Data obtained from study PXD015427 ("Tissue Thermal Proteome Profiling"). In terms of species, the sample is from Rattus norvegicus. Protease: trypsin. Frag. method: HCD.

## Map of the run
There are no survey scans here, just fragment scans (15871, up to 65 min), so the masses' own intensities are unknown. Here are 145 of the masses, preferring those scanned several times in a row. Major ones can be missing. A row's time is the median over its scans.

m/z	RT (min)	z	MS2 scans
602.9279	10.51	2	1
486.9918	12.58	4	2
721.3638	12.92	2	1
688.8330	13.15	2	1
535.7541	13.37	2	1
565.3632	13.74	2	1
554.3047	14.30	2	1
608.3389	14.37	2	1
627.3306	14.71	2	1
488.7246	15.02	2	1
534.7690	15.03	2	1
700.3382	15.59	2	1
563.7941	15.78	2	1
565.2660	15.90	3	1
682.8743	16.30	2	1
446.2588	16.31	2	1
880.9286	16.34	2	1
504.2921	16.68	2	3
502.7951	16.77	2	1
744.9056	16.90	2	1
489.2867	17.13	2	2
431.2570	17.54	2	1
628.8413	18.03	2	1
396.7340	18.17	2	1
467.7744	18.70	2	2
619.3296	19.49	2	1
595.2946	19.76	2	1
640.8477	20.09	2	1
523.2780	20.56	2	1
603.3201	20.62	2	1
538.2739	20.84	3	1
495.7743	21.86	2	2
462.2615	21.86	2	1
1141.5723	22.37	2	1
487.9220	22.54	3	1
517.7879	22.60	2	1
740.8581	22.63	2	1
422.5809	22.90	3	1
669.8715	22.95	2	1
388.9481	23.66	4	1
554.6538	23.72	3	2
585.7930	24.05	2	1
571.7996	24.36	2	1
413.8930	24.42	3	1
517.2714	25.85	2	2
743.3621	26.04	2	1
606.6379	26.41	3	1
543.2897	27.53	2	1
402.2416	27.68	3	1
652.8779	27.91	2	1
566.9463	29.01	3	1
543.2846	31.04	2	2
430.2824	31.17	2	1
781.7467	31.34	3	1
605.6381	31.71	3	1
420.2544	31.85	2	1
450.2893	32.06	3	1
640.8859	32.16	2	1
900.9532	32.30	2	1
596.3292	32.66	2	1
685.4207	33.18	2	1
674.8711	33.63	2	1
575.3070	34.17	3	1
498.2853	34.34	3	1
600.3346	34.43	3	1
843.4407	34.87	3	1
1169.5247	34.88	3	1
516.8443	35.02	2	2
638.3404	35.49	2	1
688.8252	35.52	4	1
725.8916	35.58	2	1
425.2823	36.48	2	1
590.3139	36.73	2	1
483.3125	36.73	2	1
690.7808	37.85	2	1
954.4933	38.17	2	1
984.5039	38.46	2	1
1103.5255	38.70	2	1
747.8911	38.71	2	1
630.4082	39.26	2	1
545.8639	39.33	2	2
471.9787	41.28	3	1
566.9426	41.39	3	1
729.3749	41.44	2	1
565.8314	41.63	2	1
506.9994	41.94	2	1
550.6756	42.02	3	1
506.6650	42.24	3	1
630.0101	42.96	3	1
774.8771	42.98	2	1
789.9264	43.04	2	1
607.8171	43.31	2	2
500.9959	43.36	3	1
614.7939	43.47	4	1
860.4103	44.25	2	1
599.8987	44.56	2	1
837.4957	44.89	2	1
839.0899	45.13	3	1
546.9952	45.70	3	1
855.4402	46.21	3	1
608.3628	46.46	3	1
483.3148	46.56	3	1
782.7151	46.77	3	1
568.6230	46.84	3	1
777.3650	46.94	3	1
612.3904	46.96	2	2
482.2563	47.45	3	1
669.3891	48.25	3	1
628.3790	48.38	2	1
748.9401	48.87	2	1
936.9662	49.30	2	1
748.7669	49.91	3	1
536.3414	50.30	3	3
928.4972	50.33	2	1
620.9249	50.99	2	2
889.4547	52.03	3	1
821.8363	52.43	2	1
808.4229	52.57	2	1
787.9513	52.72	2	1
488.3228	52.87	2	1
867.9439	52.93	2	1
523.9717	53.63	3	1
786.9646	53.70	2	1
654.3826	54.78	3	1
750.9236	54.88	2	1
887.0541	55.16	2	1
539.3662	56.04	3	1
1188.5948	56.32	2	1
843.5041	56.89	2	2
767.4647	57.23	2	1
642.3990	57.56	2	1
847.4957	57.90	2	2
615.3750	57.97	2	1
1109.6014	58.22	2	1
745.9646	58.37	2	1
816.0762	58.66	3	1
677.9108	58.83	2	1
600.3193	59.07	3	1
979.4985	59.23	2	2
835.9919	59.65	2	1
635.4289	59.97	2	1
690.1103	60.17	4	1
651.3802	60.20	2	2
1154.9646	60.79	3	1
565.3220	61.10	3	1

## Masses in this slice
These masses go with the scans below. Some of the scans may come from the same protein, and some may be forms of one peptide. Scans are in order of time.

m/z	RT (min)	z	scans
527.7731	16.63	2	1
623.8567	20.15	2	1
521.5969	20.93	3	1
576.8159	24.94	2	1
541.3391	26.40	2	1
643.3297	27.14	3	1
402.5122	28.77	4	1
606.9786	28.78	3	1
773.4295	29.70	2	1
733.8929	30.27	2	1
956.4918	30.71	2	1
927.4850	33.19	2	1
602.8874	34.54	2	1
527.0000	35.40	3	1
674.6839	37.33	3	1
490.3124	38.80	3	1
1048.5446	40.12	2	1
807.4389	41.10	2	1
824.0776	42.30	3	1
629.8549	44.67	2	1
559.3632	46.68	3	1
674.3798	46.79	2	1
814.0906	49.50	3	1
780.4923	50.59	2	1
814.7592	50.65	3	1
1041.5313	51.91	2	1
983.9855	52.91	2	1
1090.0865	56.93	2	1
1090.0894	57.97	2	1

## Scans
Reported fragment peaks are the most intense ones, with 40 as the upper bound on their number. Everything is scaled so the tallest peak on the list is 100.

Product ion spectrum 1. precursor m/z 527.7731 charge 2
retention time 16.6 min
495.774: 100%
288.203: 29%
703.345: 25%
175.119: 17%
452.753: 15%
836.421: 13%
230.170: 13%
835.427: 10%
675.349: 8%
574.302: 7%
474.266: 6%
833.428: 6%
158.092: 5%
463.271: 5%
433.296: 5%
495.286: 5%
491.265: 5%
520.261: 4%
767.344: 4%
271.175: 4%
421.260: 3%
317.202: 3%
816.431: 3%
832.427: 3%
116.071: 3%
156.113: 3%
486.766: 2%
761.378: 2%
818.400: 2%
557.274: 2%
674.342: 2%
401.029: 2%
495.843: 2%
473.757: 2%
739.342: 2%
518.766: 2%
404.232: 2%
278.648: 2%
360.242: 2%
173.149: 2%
Peak annotations:
158.092 y1-NH3
175.119 y1
230.170 cleaved tag
271.175 y2-NH3
288.203 y2
317.202 b1
404.232 b2
463.271 a3
491.265 b3
495.774 p-CH4SO^2
518.766 p-H2O^2
574.302 b4-CH4SO
674.342 y6-CH4SO
703.345 b5-CH4SO
767.344 b5
816.431 b6-CH4SO
Possible identities:
#1 [TMT6plex]-SSSM[Oxidation]EIR, 99%

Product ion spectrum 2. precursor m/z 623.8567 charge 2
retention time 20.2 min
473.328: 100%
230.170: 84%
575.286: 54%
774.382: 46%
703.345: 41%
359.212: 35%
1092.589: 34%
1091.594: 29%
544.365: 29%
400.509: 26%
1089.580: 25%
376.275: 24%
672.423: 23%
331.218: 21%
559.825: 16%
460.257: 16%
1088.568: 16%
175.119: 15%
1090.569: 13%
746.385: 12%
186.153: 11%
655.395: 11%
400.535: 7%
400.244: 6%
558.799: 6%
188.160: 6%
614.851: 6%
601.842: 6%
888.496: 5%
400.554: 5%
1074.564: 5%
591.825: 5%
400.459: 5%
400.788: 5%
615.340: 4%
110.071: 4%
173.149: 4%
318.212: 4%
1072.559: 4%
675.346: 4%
Peak annotations:
230.170 cleaved tag
331.218 a1
359.212 b1
376.275 y1
460.257 b2
473.328 y2
544.365 y3
575.286 b3
614.851 p-H2O^2
615.340 p-NH3^2
655.395 y4-NH3
672.423 y4
675.346 a4
703.345 b4
746.385 a5
774.382 b5
888.496 y6
Possible identities:
#1 [TMT6plex]-ETN[Deamidated]QAPK[TMT6plex], 99%

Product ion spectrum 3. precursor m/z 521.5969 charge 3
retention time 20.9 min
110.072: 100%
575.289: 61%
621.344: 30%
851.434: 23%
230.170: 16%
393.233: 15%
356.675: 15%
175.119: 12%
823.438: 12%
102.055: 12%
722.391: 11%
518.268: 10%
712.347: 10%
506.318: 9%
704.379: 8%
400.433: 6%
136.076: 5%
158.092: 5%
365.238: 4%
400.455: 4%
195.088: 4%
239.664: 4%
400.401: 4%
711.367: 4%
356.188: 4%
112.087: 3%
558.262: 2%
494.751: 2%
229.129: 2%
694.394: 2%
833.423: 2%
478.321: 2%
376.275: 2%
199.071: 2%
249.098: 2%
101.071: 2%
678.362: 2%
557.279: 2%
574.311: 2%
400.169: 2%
Peak annotations:
101.071 imm Q
102.055 imm E
110.072 imm H
112.087 imm R-NH3
136.076 imm Y
158.092 y1-NH3
175.119 y1
195.088 int. HG
229.129 y2-NH3
230.170 cleaved tag
356.675 y7^2
365.238 a1
393.233 b1
478.321 a2
494.751 b6^2
506.318 b2
518.268 y5
557.279 y6-H2O
558.262 y6-NH3
575.289 y6
621.344 b3
694.394 a4
704.379 b4-H2O
712.347 y7
722.391 b4
823.438 a5
833.423 b5-H2O
851.434 b5
Possible identities:
#1 [TMT6plex]-YIDTEHGGSQAR, 99%

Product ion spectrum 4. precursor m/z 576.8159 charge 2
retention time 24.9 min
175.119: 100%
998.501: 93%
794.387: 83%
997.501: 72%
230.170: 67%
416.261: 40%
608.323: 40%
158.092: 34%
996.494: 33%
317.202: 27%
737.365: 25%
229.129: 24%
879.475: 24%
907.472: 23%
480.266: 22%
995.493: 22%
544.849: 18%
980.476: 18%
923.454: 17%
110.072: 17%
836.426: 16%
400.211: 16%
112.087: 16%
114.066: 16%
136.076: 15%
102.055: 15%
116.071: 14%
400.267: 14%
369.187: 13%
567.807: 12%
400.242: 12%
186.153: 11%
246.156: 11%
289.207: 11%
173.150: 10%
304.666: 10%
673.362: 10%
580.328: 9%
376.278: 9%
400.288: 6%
Peak annotations:
102.055 imm E
112.087 imm R-NH3
136.076 imm Y
158.092 y1-NH3
175.119 y1
229.129 y2-NH3
230.170 cleaved tag
246.156 y2
289.207 a1
317.202 b1
416.261 y4
480.266 b2
567.807 p-H2O^2
580.328 a3
608.323 b3
673.362 y6
737.365 b4
794.387 b5
836.426 y7
879.475 a6
907.472 b6
Possible identities:
#1 [TMT6plex]-SYQEGLAR, 99%

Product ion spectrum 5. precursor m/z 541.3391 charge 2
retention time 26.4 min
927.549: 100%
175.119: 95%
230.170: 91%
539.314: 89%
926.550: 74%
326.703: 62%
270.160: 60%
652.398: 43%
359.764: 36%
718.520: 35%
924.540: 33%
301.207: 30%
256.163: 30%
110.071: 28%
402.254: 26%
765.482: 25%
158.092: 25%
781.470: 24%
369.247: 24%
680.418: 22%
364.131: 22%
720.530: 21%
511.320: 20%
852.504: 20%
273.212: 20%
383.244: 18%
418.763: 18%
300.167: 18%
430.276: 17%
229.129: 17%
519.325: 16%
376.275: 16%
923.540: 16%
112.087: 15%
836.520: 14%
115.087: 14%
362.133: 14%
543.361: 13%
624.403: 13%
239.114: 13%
Peak annotations:
110.071 imm H
112.087 imm R-NH3
158.092 y1-NH3
175.119 y1
229.129 y2-NH3
230.170 cleaved tag
239.114 int. TH
256.163 int. IAA
273.212 a1
300.167 y3-NH3
301.207 b1
326.703 b4^2
369.247 int. LIAA
383.244 b5^2
402.254 b2
418.763 b6^2
430.276 y4
511.320 a3
539.314 b3
543.361 y5
624.403 a4
652.398 b4
680.418 y6
765.482 b5
781.470 y7
836.520 b6
Possible identities:
#1 [TMT6plex]-ATHLIAAR, 99%

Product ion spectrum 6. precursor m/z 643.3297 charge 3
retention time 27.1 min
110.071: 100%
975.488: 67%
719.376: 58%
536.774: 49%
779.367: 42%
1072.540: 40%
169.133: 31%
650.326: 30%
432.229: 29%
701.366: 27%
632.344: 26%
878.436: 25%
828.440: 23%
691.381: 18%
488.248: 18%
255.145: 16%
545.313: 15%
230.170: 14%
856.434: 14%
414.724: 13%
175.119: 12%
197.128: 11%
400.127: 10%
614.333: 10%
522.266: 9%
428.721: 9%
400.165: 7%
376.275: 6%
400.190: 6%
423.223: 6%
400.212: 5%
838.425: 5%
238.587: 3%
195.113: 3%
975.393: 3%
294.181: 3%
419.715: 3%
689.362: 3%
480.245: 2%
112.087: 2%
Peak annotations:
110.071 imm H
112.087 imm R-NH3
169.133 int. PV-CO
175.119 y1
195.113 int. PP
197.128 int. PV
230.170 cleaved tag
294.181 int. PPV
419.715 b6-H2O^2
423.223 int. PPVE
428.721 b6^2
432.229 b2
480.245 int. PPVEG
488.248 y9^2
522.266 y4
536.774 y10^2
545.313 b3
614.333 b4-H2O
632.344 b4
650.326 y6
691.381 a5
701.366 b5-H2O
719.376 b5
779.367 y7
828.440 a6
838.425 b6-H2O
856.434 b6
878.436 y8
975.488 y9
1072.540 y10
Possible identities:
#1 [TMT6plex]-SDISSHPPVEGAYAP[Oxidation]R, 40%

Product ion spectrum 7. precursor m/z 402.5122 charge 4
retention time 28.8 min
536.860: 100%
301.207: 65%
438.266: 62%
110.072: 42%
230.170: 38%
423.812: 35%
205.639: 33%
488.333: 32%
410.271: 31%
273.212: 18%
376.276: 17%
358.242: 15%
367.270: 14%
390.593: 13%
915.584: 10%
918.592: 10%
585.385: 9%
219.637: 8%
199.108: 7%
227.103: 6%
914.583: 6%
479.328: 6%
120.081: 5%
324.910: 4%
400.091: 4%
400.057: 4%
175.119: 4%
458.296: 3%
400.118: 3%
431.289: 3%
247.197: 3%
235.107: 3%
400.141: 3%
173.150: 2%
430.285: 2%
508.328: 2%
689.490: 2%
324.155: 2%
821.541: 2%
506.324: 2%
Peak annotations:
110.072 imm H
199.108 int. PE-CO
219.637 b2^2
227.103 int. PE
230.170 cleaved tag
273.212 a1
301.207 b1
324.155 int. PPE
358.242 y5^3
367.270 y2^2
376.276 y1
390.593 y6^3
410.271 a2
423.812 y3^2
438.266 b2
479.328 y4-H2O^2
488.333 y4^2
536.860 y5^2
585.385 y6^2
Possible identities:
#1 [TMT6plex]-AHPPELK[TMT6plex]K[TMT6plex], 99%

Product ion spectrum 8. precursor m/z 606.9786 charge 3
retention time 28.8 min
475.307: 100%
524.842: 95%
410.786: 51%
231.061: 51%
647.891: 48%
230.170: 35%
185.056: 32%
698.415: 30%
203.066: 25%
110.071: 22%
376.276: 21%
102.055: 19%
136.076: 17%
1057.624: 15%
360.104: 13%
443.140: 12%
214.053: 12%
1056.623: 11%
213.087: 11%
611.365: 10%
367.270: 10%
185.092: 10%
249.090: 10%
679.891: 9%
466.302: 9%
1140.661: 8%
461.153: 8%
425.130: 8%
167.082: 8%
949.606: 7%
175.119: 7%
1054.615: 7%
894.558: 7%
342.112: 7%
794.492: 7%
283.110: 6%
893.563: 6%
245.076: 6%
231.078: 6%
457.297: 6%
Peak annotations:
102.055 imm E
136.076 imm Y
203.066 a2
230.170 cleaved tag
231.061 b2
231.078 int. TM[Oxidation]-H2O
245.076 int. DE
249.090 int. TM[Oxidation]
360.104 b3
367.270 y2^2
376.276 y1
410.786 y3^2
443.140 b4-H2O
461.153 b4
466.302 y4-H2O^2
475.307 y4^2
524.842 y5^2
647.891 y7-CH4SO^2
679.891 y7^2
949.606 y4
Possible identities:
#1 DDETM[Oxidation]YVESK[TMT6plex]K[TMT6plex], 99%

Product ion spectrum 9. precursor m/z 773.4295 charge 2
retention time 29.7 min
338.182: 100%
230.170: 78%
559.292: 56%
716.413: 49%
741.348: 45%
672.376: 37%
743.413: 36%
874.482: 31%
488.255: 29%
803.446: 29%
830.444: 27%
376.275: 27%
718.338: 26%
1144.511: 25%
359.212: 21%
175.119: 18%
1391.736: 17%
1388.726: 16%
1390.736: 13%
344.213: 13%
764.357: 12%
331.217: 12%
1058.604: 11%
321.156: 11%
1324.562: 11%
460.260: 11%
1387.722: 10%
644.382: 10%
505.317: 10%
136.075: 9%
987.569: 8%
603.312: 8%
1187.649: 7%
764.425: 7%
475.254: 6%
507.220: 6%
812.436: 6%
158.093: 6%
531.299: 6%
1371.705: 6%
Peak annotations:
230.170 cleaved tag
331.217 a1
359.212 b1
376.275 y1
460.260 a2
488.255 b2
505.317 y2
531.299 a3
559.292 b3
644.382 a4
672.376 b4
716.413 y4
743.413 b5
764.425 p-H2O^2
803.446 y5
812.436 b6-H2O
830.444 b6
874.482 y6
987.569 y7
1058.604 y8
1187.649 y9
Possible identities:
#1 [TMT6plex]-EEAIASPNEK[TMT6plex], 99%

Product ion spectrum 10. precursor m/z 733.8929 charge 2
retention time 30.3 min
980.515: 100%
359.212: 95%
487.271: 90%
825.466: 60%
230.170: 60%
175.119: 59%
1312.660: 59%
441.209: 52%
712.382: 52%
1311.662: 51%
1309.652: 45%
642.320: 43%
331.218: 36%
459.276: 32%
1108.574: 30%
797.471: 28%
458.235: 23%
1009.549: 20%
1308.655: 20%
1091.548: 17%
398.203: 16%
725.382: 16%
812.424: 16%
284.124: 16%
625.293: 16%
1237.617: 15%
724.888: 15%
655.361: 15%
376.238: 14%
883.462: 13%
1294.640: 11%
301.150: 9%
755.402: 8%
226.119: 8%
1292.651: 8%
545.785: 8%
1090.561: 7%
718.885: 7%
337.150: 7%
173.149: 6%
Peak annotations:
175.119 y1
226.119 int. QP
230.170 cleaved tag
284.124 int. PGE
331.218 a1
359.212 b1
398.203 y8-NH3^2
441.209 y4-NH3
458.235 y4
459.276 a2
487.271 b2
545.785 y11-H2O^2
625.293 y6-NH3
642.320 y6
655.361 b4
712.382 b5
724.888 p-H2O^2
725.382 p-NH3^2
755.402 y7
797.471 a6
812.424 y8
825.466 b6
883.462 y9
980.515 y10
1009.549 b8
1090.561 y11-H2O
1091.548 y11-NH3
1108.574 y11
Possible identities:
#1 [TMT6plex]-EQPAGLPSPGER, 99%

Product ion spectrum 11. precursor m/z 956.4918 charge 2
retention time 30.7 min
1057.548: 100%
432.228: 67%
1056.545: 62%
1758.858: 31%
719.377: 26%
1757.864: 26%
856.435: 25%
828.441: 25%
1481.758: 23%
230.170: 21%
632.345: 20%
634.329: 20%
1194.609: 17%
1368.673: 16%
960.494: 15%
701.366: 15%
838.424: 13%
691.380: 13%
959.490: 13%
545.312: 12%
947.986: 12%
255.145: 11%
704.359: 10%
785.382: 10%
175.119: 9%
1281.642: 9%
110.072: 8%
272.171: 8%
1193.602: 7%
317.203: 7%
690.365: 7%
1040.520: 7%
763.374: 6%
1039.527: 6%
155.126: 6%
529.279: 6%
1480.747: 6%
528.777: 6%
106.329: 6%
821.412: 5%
Peak annotations:
110.072 imm H
175.119 y1
230.170 cleaved tag
255.145 y2-NH3
272.171 y2
317.203 b1
432.228 b2
528.777 y10^2
529.279 y10^2 isotope
545.312 b3
632.345 b4
634.329 y6
691.380 a5
701.366 b5-H2O
719.377 b5
763.374 y7
785.382 b13^2
828.441 a6
838.424 b6-H2O
856.435 b6
959.490 y9
960.494 y9 isotope
1039.527 y10-NH3
1056.545 y10
1193.602 y11
1480.747 y14
Possible identities:
#1 [TMT6plex]-SDISSHPPVEGAYAPR, 99%

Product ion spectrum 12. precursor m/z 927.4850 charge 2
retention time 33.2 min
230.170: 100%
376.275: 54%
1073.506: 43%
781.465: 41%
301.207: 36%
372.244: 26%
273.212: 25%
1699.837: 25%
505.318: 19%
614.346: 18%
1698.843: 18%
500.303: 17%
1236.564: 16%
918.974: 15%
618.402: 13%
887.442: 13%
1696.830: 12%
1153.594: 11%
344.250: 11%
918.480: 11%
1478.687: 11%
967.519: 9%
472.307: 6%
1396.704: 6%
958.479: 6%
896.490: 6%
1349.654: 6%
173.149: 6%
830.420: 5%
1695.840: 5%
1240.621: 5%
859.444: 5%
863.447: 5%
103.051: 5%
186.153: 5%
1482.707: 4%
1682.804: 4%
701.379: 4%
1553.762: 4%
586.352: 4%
Peak annotations:
230.170 cleaved tag
273.212 a1
301.207 b1
344.250 a2
372.244 b2
376.275 y1
472.307 a3
500.303 b3
505.318 y2
586.352 a4
614.346 b4
618.402 y3
701.379 b5
781.465 y4
859.444 a7
887.442 b7
896.490 y5
918.480 p-H2O^2
918.974 p-NH3^2
958.479 b8
1073.506 b9
1153.594 y8
1236.564 b10
1240.621 y9
1349.654 b11
1478.687 b12
1553.762 y12
Possible identities:
#1 [TMT6plex]-AAQNSGEADYIEK[TMT6plex], 99%

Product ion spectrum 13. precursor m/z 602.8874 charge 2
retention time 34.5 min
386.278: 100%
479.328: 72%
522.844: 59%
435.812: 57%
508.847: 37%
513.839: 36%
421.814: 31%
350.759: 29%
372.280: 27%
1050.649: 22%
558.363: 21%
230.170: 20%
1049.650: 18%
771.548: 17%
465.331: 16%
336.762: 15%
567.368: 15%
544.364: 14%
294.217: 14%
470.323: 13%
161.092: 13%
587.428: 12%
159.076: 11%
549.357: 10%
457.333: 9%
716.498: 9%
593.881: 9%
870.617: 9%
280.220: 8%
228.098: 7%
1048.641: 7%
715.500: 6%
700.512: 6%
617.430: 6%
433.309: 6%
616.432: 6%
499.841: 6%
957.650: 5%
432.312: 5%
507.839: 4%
Peak annotations:
159.076 int. SA
161.092 y2
230.170 cleaved tag
435.812 b4^2
470.323 b5-H2O^2
479.328 b5^2
513.839 b6-H2O^2
522.844 b6^2
549.357 b7-H2O^2
558.363 b7^2
587.428 b1
593.881 p-H2O^2
700.512 b2
771.548 b3
870.617 b4
957.650 b5
Possible identities:
#1 [TMT6plex]-K[TMT6plex]LAVSSAA, 99%

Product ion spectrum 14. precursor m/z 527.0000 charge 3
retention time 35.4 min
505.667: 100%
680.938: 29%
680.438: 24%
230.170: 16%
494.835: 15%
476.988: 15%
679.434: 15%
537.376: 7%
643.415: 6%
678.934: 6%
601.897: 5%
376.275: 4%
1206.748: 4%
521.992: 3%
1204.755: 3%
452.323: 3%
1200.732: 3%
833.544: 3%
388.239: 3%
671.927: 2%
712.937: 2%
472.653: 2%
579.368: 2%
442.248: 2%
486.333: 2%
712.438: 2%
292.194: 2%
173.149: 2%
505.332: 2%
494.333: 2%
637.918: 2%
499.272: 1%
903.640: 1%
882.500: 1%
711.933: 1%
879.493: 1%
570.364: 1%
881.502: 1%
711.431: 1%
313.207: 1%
Peak annotations:
230.170 cleaved tag
376.275 y1
442.248 b2-CH4SO
452.323 y4^2
499.272 b3-CH4SO
505.667 p-CH4SO^3
537.376 y6^2
601.897 y7^2
903.640 y4
Possible identities:
#1 [TMT6plex]-M[Oxidation]EGIGLK[TMT6plex]K[TMT6plex], 90%

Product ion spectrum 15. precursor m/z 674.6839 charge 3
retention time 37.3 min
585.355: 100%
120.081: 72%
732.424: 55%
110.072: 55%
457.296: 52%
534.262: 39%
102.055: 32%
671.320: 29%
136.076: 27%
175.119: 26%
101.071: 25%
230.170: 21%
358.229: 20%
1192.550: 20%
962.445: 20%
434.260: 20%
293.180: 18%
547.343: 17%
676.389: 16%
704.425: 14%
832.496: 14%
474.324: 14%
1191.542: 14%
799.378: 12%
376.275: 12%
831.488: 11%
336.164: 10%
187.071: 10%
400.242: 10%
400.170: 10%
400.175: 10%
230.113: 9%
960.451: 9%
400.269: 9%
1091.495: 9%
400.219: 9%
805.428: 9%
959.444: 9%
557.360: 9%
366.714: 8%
Peak annotations:
101.071 imm Q
110.072 imm H
120.081 imm F
136.076 imm Y
175.119 y1
230.113 int. TQ
230.170 cleaved tag
336.164 y6^2
358.229 b2
457.296 b3
534.262 y5
557.360 a4
585.355 b4
671.320 y6
704.425 a5
732.424 b5
799.378 y7
831.488 b6
962.445 y8
1191.542 y10
Possible identities:
#1 [TMT6plex]-GAVQFVTQYQHSSGQR, 99%

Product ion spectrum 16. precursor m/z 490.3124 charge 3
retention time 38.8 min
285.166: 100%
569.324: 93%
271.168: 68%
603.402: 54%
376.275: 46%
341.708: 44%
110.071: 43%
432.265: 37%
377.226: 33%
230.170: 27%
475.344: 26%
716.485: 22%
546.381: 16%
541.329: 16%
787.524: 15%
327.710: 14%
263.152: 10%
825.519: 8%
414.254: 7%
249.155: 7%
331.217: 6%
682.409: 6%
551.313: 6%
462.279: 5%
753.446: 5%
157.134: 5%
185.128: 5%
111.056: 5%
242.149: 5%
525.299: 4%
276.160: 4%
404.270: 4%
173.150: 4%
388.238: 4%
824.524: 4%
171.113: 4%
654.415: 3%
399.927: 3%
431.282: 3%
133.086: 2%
Peak annotations:
110.071 imm H
157.134 int. LA-CO
171.113 int. LG
185.128 int. LA
230.170 cleaved tag
242.149 int. ALG
276.160 b3-H2O^2
285.166 b3^2
331.217 b1
341.708 b4^2
376.275 y1
377.226 b5^2
404.270 a2
414.254 b2-H2O
432.265 b2
462.279 b7^2
475.344 y2
541.329 a3
546.381 y3
551.313 b3-H2O
569.324 b3
603.402 y4
654.415 a4
682.409 b4
716.485 y5
753.446 b5
787.524 y6
Possible identities:
#1 [TMT6plex]-TTHLALGAVK[TMT6plex], 99%

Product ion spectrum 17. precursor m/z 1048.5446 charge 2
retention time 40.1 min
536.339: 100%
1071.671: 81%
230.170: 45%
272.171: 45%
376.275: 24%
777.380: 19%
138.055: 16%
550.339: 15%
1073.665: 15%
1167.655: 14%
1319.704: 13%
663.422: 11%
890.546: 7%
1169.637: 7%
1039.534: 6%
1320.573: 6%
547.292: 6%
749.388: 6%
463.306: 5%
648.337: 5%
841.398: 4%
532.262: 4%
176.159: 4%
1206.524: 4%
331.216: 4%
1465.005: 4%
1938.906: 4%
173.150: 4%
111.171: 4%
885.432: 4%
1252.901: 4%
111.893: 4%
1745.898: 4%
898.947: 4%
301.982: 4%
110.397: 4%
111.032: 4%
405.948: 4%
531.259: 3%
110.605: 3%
Peak annotations:
230.170 cleaved tag
331.216 b1
376.275 y1
463.306 y2
547.292 b3
550.339 y3
648.337 b4
663.422 y4
749.388 a5
777.380 b5
890.546 y6
1039.534 p-NH3^2
Possible identities:
#1 [TMT6plex]-TSETEPSEDNLLSSK[TMT6plex] with an M+1 precursor, 95%

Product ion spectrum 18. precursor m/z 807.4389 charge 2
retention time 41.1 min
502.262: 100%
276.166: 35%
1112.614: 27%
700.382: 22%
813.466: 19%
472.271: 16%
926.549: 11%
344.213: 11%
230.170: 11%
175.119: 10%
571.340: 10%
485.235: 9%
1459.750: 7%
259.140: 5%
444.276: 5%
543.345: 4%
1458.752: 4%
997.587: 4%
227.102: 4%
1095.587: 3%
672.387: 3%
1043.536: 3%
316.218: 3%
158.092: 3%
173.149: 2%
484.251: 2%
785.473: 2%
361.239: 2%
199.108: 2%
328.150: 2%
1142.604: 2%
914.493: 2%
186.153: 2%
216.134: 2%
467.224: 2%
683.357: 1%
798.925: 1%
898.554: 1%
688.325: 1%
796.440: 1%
Peak annotations:
158.092 y1-NH3
175.119 y1
199.108 int. PE-CO
227.102 int. PE
230.170 cleaved tag
259.140 y2-NH3
276.166 y2
316.218 a1
328.150 int. PET
344.213 b1
444.276 a2
472.271 b2
484.251 y4-H2O
485.235 y4-NH3
502.262 y4
543.345 a3
571.340 b3
672.387 a4
683.357 b4-NH3
688.325 y6
700.382 b4
785.473 a5
796.440 b5-NH3
798.925 p-NH3^2
813.466 b5
898.554 a6
914.493 y8
926.549 b6
997.587 b7
1043.536 y9
1095.587 b8-NH3
1112.614 b8
1142.604 y10
Possible identities:
#1 [TMT6plex]-NQVELIADPETR, 99%

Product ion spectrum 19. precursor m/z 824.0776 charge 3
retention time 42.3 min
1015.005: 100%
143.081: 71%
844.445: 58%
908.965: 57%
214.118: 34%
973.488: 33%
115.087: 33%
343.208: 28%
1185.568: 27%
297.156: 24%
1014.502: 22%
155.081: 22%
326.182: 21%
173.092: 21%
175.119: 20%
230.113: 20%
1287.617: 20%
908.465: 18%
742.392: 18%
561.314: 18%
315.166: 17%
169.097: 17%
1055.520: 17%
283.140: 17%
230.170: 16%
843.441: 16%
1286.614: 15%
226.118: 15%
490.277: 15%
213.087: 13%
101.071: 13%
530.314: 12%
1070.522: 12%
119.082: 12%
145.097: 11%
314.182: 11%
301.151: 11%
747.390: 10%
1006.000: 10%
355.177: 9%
Peak annotations:
101.071 imm Q
115.087 a2
143.081 b2
145.097 int. AT-CO
155.081 int. AT-H2O
169.097 int. PA
173.092 int. AT
175.119 y1
213.087 int. PD
214.118 b3
226.118 int. QP
230.113 int. TQ
230.170 cleaved tag
283.140 int. ATQ-H2O
297.156 b4-H2O
301.151 int. ATQ
315.166 b4
326.182 y3-NH3
343.208 y3
355.177 int. PWA
490.277 y4
530.314 int. DGK[TMT6plex]
561.314 y5
742.392 int. PDGK[TMT6plex]D
747.390 y6
843.441 int. PDGK[TMT6plex]DT
844.445 y7
908.465 y14^2
973.488 y8
1006.000 y16-NH3^2
1014.502 y16^2
1185.568 y10
1286.614 y11
1287.617 y11 isotope
Possible identities:
#1 AAATQPDGK[TMT6plex]DTPDEPWAFPAR, 99%

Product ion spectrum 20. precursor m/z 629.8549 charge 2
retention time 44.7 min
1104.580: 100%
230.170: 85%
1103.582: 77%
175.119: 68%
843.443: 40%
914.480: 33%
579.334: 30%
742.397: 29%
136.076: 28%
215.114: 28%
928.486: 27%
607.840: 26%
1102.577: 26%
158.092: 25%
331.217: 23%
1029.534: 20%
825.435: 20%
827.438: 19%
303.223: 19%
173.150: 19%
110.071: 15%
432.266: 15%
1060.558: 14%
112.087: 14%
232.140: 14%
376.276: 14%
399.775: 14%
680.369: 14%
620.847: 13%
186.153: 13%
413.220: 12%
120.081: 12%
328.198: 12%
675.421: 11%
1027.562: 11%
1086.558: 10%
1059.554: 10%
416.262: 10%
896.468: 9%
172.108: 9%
Peak annotations:
112.087 imm R-NH3
120.081 imm F
136.076 imm Y
158.092 y1-NH3
175.119 y1
215.114 y2-NH3
230.170 cleaved tag
232.140 y2
303.223 a1
328.198 y3-NH3
331.217 b1
416.262 y4
432.266 b2
579.334 b3
620.847 p-H2O^2
680.369 y6
742.397 b4
825.435 b5-H2O
827.438 y7
843.443 b5
896.468 b6-H2O
914.480 b6
928.486 y8
1027.562 b7
Possible identities:
#1 [TMT6plex]-TTFYTALGR, 99%

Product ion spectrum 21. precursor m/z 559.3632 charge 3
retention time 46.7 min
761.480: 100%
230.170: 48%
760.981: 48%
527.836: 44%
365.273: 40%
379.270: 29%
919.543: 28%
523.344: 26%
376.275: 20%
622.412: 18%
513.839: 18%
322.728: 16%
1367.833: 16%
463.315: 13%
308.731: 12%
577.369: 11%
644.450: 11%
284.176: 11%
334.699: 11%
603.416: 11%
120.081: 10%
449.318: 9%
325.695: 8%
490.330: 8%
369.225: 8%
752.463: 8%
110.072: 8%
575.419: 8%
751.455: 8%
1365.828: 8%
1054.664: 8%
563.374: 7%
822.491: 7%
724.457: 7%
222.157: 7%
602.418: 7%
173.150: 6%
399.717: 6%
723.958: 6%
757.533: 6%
Peak annotations:
120.081 imm F
230.170 cleaved tag
322.728 b2^2
376.275 y1
379.270 b3^2
463.315 b5^2
523.344 y2
527.836 b6^2
577.369 b7^2
622.412 y3
644.450 b2
751.455 y4
757.533 b3
822.491 y5
919.543 y6
1054.664 b6
Possible identities:
#1 [TMT6plex]-GK[TMT6plex]LPAEVFK[TMT6plex], 99%

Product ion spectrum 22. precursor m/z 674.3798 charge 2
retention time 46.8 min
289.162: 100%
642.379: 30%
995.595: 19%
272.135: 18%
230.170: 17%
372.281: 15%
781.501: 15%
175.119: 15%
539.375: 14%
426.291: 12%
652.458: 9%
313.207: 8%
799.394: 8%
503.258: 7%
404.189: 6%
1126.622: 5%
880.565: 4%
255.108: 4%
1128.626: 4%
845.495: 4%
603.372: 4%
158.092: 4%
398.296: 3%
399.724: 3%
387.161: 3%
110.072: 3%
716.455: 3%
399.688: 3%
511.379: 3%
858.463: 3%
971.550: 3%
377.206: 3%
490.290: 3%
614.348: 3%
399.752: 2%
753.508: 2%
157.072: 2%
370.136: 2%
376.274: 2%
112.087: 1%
Peak annotations:
112.087 imm R-NH3
158.092 y1-NH3
175.119 y1
230.170 cleaved tag
272.135 y2-NH3
289.162 y2
377.206 b1
387.161 y3-NH3
404.189 y3
426.291 b2-CH4SO
490.290 b2
503.258 y4
539.375 b3-CH4SO
603.372 b3
642.379 p-CH4SO^2
652.458 b4-CH4SO
716.455 b4
781.501 b5-CH4SO
845.495 b5
858.463 y7
880.565 b6-CH4SO
971.550 y8
995.595 b7-CH4SO
Possible identities:
#1 [TMT6plex]-M[Oxidation]ILLEVN[Deamidated]NR, 99%

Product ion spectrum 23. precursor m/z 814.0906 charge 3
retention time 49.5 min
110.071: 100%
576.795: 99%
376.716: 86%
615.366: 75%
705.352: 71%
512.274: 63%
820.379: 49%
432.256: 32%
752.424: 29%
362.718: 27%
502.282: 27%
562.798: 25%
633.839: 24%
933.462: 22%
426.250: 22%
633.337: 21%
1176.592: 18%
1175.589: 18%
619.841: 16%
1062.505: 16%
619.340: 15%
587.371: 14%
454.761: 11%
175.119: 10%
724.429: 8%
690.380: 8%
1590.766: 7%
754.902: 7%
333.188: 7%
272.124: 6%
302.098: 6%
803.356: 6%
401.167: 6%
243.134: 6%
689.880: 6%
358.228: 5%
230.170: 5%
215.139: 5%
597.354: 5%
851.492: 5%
Peak annotations:
110.071 imm H
175.119 y1
215.139 int. EI-CO
230.170 cleaved tag
243.134 int. EI
272.124 int. VGD
302.098 int. GDE
333.188 y3
358.228 b1
376.716 b5^2
401.167 int. VGDE
426.250 b6^2
432.256 y4
454.761 b7^2
502.282 b3
512.274 b8^2
576.795 b9^2
587.371 a4
597.354 b4-H2O
615.366 b4
633.337 b10^2
633.839 b10^2 isotope
689.880 b11^2
690.380 b11^2 isotope
705.352 y7
724.429 a5
752.424 b5
803.356 y8-NH3
820.379 y8
851.492 b6
933.462 y9
1062.505 y10
1175.589 y11
1176.592 y11 isotope
Possible identities:
#1 [TMT6plex]-QGSLHVGDEILEIN[Deamidated]GTDVTGR, 99%

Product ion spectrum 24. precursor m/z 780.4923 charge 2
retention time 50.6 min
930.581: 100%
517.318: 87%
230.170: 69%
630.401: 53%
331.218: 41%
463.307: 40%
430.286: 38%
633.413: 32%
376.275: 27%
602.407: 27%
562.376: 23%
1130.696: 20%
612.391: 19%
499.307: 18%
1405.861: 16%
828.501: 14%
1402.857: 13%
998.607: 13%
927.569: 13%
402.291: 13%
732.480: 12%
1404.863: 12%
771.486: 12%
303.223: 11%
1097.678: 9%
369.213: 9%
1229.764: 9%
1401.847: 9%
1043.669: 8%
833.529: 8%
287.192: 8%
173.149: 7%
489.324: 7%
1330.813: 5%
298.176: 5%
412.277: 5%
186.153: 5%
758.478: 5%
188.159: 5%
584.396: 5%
Peak annotations:
230.170 cleaved tag
298.176 int. SLP
303.223 a1
331.218 b1
369.213 int. PTVA
376.275 y1
402.291 a2
412.277 b2-H2O
430.286 b2
463.307 y2
489.324 a3
499.307 b3-H2O
517.318 b3
562.376 y3
602.407 a4
612.391 b4-H2O
630.401 b4
633.413 y4
732.480 y5
771.486 p-H2O^2
828.501 b6
833.529 y6
927.569 b7
930.581 y7
998.607 b8
1043.669 y8
1097.678 b9
1130.696 y9
1229.764 y10
Possible identities:
#1 [TMT6plex]-TVSLPTVAVSK[TMT6plex], 99%

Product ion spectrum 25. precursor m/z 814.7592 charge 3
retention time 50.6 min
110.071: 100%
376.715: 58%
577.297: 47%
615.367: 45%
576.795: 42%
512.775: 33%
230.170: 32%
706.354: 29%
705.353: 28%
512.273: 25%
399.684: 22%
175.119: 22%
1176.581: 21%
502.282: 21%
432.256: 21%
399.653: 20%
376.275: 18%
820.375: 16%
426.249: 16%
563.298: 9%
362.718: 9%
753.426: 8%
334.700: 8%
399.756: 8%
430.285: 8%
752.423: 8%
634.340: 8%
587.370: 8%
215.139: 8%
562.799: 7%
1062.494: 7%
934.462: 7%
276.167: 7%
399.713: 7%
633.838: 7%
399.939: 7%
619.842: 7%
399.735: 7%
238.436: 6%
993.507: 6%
Peak annotations:
110.071 imm H
175.119 y1
230.170 cleaved tag
376.715 b5^2
426.249 b6^2
432.256 y4
502.282 b3
512.273 b8^2
512.775 b8^2 isotope
576.795 b9^2
577.297 b9^2 isotope
587.370 a4
615.367 b4
705.353 y7
706.354 y7 isotope
752.423 b5
753.426 b5 isotope
820.375 y8
Possible identities:
#1 [TMT6plex]-QGSLHVGDEILEIN[Deamidated]GTDVTGR with an M+2 precursor, 90%

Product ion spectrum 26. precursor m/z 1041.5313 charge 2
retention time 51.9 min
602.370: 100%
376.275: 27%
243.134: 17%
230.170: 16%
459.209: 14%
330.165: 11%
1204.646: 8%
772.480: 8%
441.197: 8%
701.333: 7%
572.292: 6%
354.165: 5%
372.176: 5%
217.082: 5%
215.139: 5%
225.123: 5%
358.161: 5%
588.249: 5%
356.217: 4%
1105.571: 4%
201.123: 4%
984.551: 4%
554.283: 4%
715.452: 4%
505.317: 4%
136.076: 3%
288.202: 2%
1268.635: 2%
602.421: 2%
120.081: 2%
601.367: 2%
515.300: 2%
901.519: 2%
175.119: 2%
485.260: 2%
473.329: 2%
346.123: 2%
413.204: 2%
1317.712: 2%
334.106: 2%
Peak annotations:
136.076 imm Y
215.139 int. IE-CO
217.082 b2
225.123 int. IE-H2O
230.170 cleaved tag
243.134 int. IE
330.165 b3
334.106 int. GM[Oxidation]E
354.165 int. ELE-H2O
356.217 int. IEL
358.161 int. DIE
372.176 int. ELE
376.275 y1
441.197 b4-H2O
459.209 b4
485.260 int. IELE
505.317 y2
554.283 b5-H2O
572.292 b5
602.370 y3
701.333 b6
715.452 y4
772.480 y5
901.519 y6
984.551 y7-CH4SO
1105.571 y8
1204.646 y9-CH4SO
1268.635 y9
Possible identities:
#1 TDIELEIYGM[Oxidation]EGIPEK[TMT6plex], 99%

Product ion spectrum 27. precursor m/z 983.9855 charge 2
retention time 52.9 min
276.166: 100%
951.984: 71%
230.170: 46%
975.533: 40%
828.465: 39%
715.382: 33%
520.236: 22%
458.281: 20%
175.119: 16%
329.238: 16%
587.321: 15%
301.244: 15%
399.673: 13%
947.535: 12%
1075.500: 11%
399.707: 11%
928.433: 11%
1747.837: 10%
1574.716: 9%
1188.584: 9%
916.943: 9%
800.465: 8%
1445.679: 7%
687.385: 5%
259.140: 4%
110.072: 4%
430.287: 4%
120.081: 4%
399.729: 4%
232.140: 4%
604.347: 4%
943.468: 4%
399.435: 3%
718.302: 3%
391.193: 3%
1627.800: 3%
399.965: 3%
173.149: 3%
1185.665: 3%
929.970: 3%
Peak annotations:
120.081 imm F
175.119 y1
230.170 cleaved tag
259.140 y2-NH3
276.166 y2
301.244 a1
329.238 b1
391.193 y3
430.287 a2
458.281 b2
520.236 y4
587.321 b3
687.385 a4
715.382 b4
718.302 y6-CH4SO
800.465 a5
828.465 b5
928.433 y8-CH4SO
947.535 a6
951.984 p-CH4SO^2
975.533 b6
1075.500 y9-CH4SO
1185.665 b8
1188.584 y10-CH4SO
1627.800 b12-CH4SO
Possible identities:
#1 [TMT6plex]-VEEQLFPLM[Oxidation]DEDTR, 99%

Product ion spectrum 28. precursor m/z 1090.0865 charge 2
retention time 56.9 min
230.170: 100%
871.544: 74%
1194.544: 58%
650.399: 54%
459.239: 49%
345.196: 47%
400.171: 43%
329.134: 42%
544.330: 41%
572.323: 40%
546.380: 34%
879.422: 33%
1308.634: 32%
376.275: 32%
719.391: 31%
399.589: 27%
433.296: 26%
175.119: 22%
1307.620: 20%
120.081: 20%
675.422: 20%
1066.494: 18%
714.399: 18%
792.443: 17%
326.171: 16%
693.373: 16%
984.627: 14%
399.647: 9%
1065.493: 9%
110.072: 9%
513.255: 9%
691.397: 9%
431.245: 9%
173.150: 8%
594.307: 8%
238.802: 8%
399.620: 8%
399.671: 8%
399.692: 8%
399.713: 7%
Peak annotations:
120.081 imm F
230.170 cleaved tag
326.171 int. PVE
345.196 b1
431.245 a2
433.296 y2
459.239 b2
544.330 a3
546.380 y3
572.323 b3
675.422 y4
691.397 a4
719.391 b4
871.544 y6
879.422 b5
984.627 y7
1065.493 b6
1066.494 b6 isotope
1194.544 b7
1307.620 b8
1308.634 b8 isotope
Possible identities:
#1 [TMT6plex]-DNLFC[Carbamidomethyl]WEIPVEIK[TMT6plex]G with an M+1 precursor, 99%

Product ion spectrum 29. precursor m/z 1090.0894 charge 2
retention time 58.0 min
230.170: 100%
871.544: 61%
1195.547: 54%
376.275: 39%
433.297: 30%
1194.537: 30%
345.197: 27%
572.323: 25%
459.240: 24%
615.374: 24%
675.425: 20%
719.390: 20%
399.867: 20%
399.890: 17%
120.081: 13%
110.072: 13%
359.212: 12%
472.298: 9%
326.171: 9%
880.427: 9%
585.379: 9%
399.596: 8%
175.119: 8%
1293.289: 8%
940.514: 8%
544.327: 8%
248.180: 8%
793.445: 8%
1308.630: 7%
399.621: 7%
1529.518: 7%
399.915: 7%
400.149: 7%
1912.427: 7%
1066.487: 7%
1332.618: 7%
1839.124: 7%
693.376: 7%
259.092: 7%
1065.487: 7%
Peak annotations:
120.081 imm F
230.170 cleaved tag
326.171 int. PVE
345.197 b1
433.297 y2
459.240 b2
544.327 a3
572.323 b3
675.425 y4
719.390 b4
871.544 y6
1194.537 b7
1195.547 b7 isotope
Possible identities:
#1 [TMT6plex]-DNLFC[Carbamidomethyl]WEIPVEIK[TMT6plex]G with an M+1 precursor, 99%

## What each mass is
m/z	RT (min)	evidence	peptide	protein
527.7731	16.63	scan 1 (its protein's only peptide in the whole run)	[TMT6plex]-SSSM[Oxidation]EIR	Rab3il1 (rests on one peptide)
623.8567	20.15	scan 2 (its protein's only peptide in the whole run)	[TMT6plex]-ETN[Deamidated]QAPK[TMT6plex]	Lrrc59 (rests on one peptide)
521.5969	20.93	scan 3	[TMT6plex]-YIDTEHGGSQAR	Sec23a
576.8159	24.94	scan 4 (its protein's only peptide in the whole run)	[TMT6plex]-SYQEGLAR	Aar2 (rests on one peptide)
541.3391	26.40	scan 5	[TMT6plex]-ATHLIAAR	Ctdp1
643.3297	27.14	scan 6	[TMT6plex]-SDISSHPPVEGAYAP[Oxidation]R (only a guess)	Snd1, if the peptide is right
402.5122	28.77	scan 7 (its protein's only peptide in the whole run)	[TMT6plex]-AHPPELK[TMT6plex]K[TMT6plex]	Snrpg (rests on one peptide)
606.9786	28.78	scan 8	DDETM[Oxidation]YVESK[TMT6plex]K[TMT6plex]	Arpc2
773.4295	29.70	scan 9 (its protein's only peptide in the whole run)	[TMT6plex]-EEAIASPNEK[TMT6plex]	Arhgap31 (rests on one peptide)
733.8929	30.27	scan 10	[TMT6plex]-EQPAGLPSPGER	Ctdp1
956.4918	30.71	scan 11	[TMT6plex]-SDISSHPPVEGAYAPR	Snd1
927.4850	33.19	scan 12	[TMT6plex]-AAQNSGEADYIEK[TMT6plex]	Lamb1
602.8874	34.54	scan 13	[TMT6plex]-K[TMT6plex]LAVSSAA	Sec23a
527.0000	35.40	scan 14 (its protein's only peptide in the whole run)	[TMT6plex]-M[Oxidation]EGIGLK[TMT6plex]K[TMT6plex]	Arl6ip5 (rests on one peptide)
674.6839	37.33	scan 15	[TMT6plex]-GAVQFVTQYQHSSGQR	Sec23a
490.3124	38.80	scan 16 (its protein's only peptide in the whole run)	[TMT6plex]-TTHLALGAVK[TMT6plex]	Itga9 (rests on one peptide)
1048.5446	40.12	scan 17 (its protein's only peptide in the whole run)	[TMT6plex]-TSETEPSEDNLLSSK[TMT6plex] with an M+1 precursor	Arhgap31 (rests on one peptide)
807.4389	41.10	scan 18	[TMT6plex]-NQVELIADPETR	Pnkp
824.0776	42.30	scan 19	AAATQPDGK[TMT6plex]DTPDEPWAFPAR	Snd1
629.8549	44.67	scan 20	[TMT6plex]-TTFYTALGR	Xpo7
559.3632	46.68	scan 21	[TMT6plex]-GK[TMT6plex]LPAEVFK[TMT6plex]	Pnkp
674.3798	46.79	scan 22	[TMT6plex]-M[Oxidation]ILLEVN[Deamidated]NR	Arpc2
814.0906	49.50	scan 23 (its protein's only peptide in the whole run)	[TMT6plex]-QGSLHVGDEILEIN[Deamidated]GTDVTGR	Mpp1 (rests on one peptide)
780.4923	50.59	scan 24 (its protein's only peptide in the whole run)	[TMT6plex]-TVSLPTVAVSK[TMT6plex]	Zc3h11a (rests on one peptide)
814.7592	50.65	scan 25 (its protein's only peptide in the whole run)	[TMT6plex]-QGSLHVGDEILEIN[Deamidated]GTDVTGR with an M+2 precursor	Mpp1 (rests on one peptide)
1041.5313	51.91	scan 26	TDIELEIYGM[Oxidation]EGIPEK[TMT6plex]	Zfp207
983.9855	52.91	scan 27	[TMT6plex]-VEEQLFPLM[Oxidation]DEDTR	Ctdp1
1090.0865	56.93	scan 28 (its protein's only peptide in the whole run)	[TMT6plex]-DNLFC[Carbamidomethyl]WEIPVEIK[TMT6plex]G with an M+1 precursor	Npc2 (rests on one peptide)
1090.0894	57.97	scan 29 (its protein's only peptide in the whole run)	[TMT6plex]-DNLFC[Carbamidomethyl]WEIPVEIK[TMT6plex]G with an M+1 precursor	Npc2 (rests on one peptide)

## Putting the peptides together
- Scans 3, 13 and 15: 3 peptides of Protein transport protein SEC23 (Sec23a, F7F6X6). These scans cover residues 477-492, 705-716 and 758-765 of its 765 residues.
- Scans 5, 10 and 27: 3 peptides of RNA polymerase II subunit A C-terminal domain phosphatase (Ctdp1, A0A0G2K0J7). These scans cover residues 741-748, 781-794 and 964-975 of its 1030 residues.
- Scans 8 and 22: 2 peptides of Actin-related protein 2/3 complex subunit 2 (Arpc2, P85970). These scans cover residues 1-9 and 148-158 of its 300 residues.
- Scans 9 and 17: 2 peptides of Rho GTPase activating protein 31 (Arhgap31, D4A987). These scans cover residues 827-836 and 1299-1313 of its 1428 residues.
- Scans 11 and 19: 2 peptides of Staphylococcal nuclease domain-containing protein 1 (Snd1, Q66X93). These scans cover residues 62-82 and 715-730 of its 909 residues. Scan 6 may belong here too.
- Scans 18 and 21: 2 peptides of Bifunctional polynucleotide phosphatase/kinase (Pnkp, Q6AXV0). These scans cover residues 49-60 and 224-232 of its 522 residues.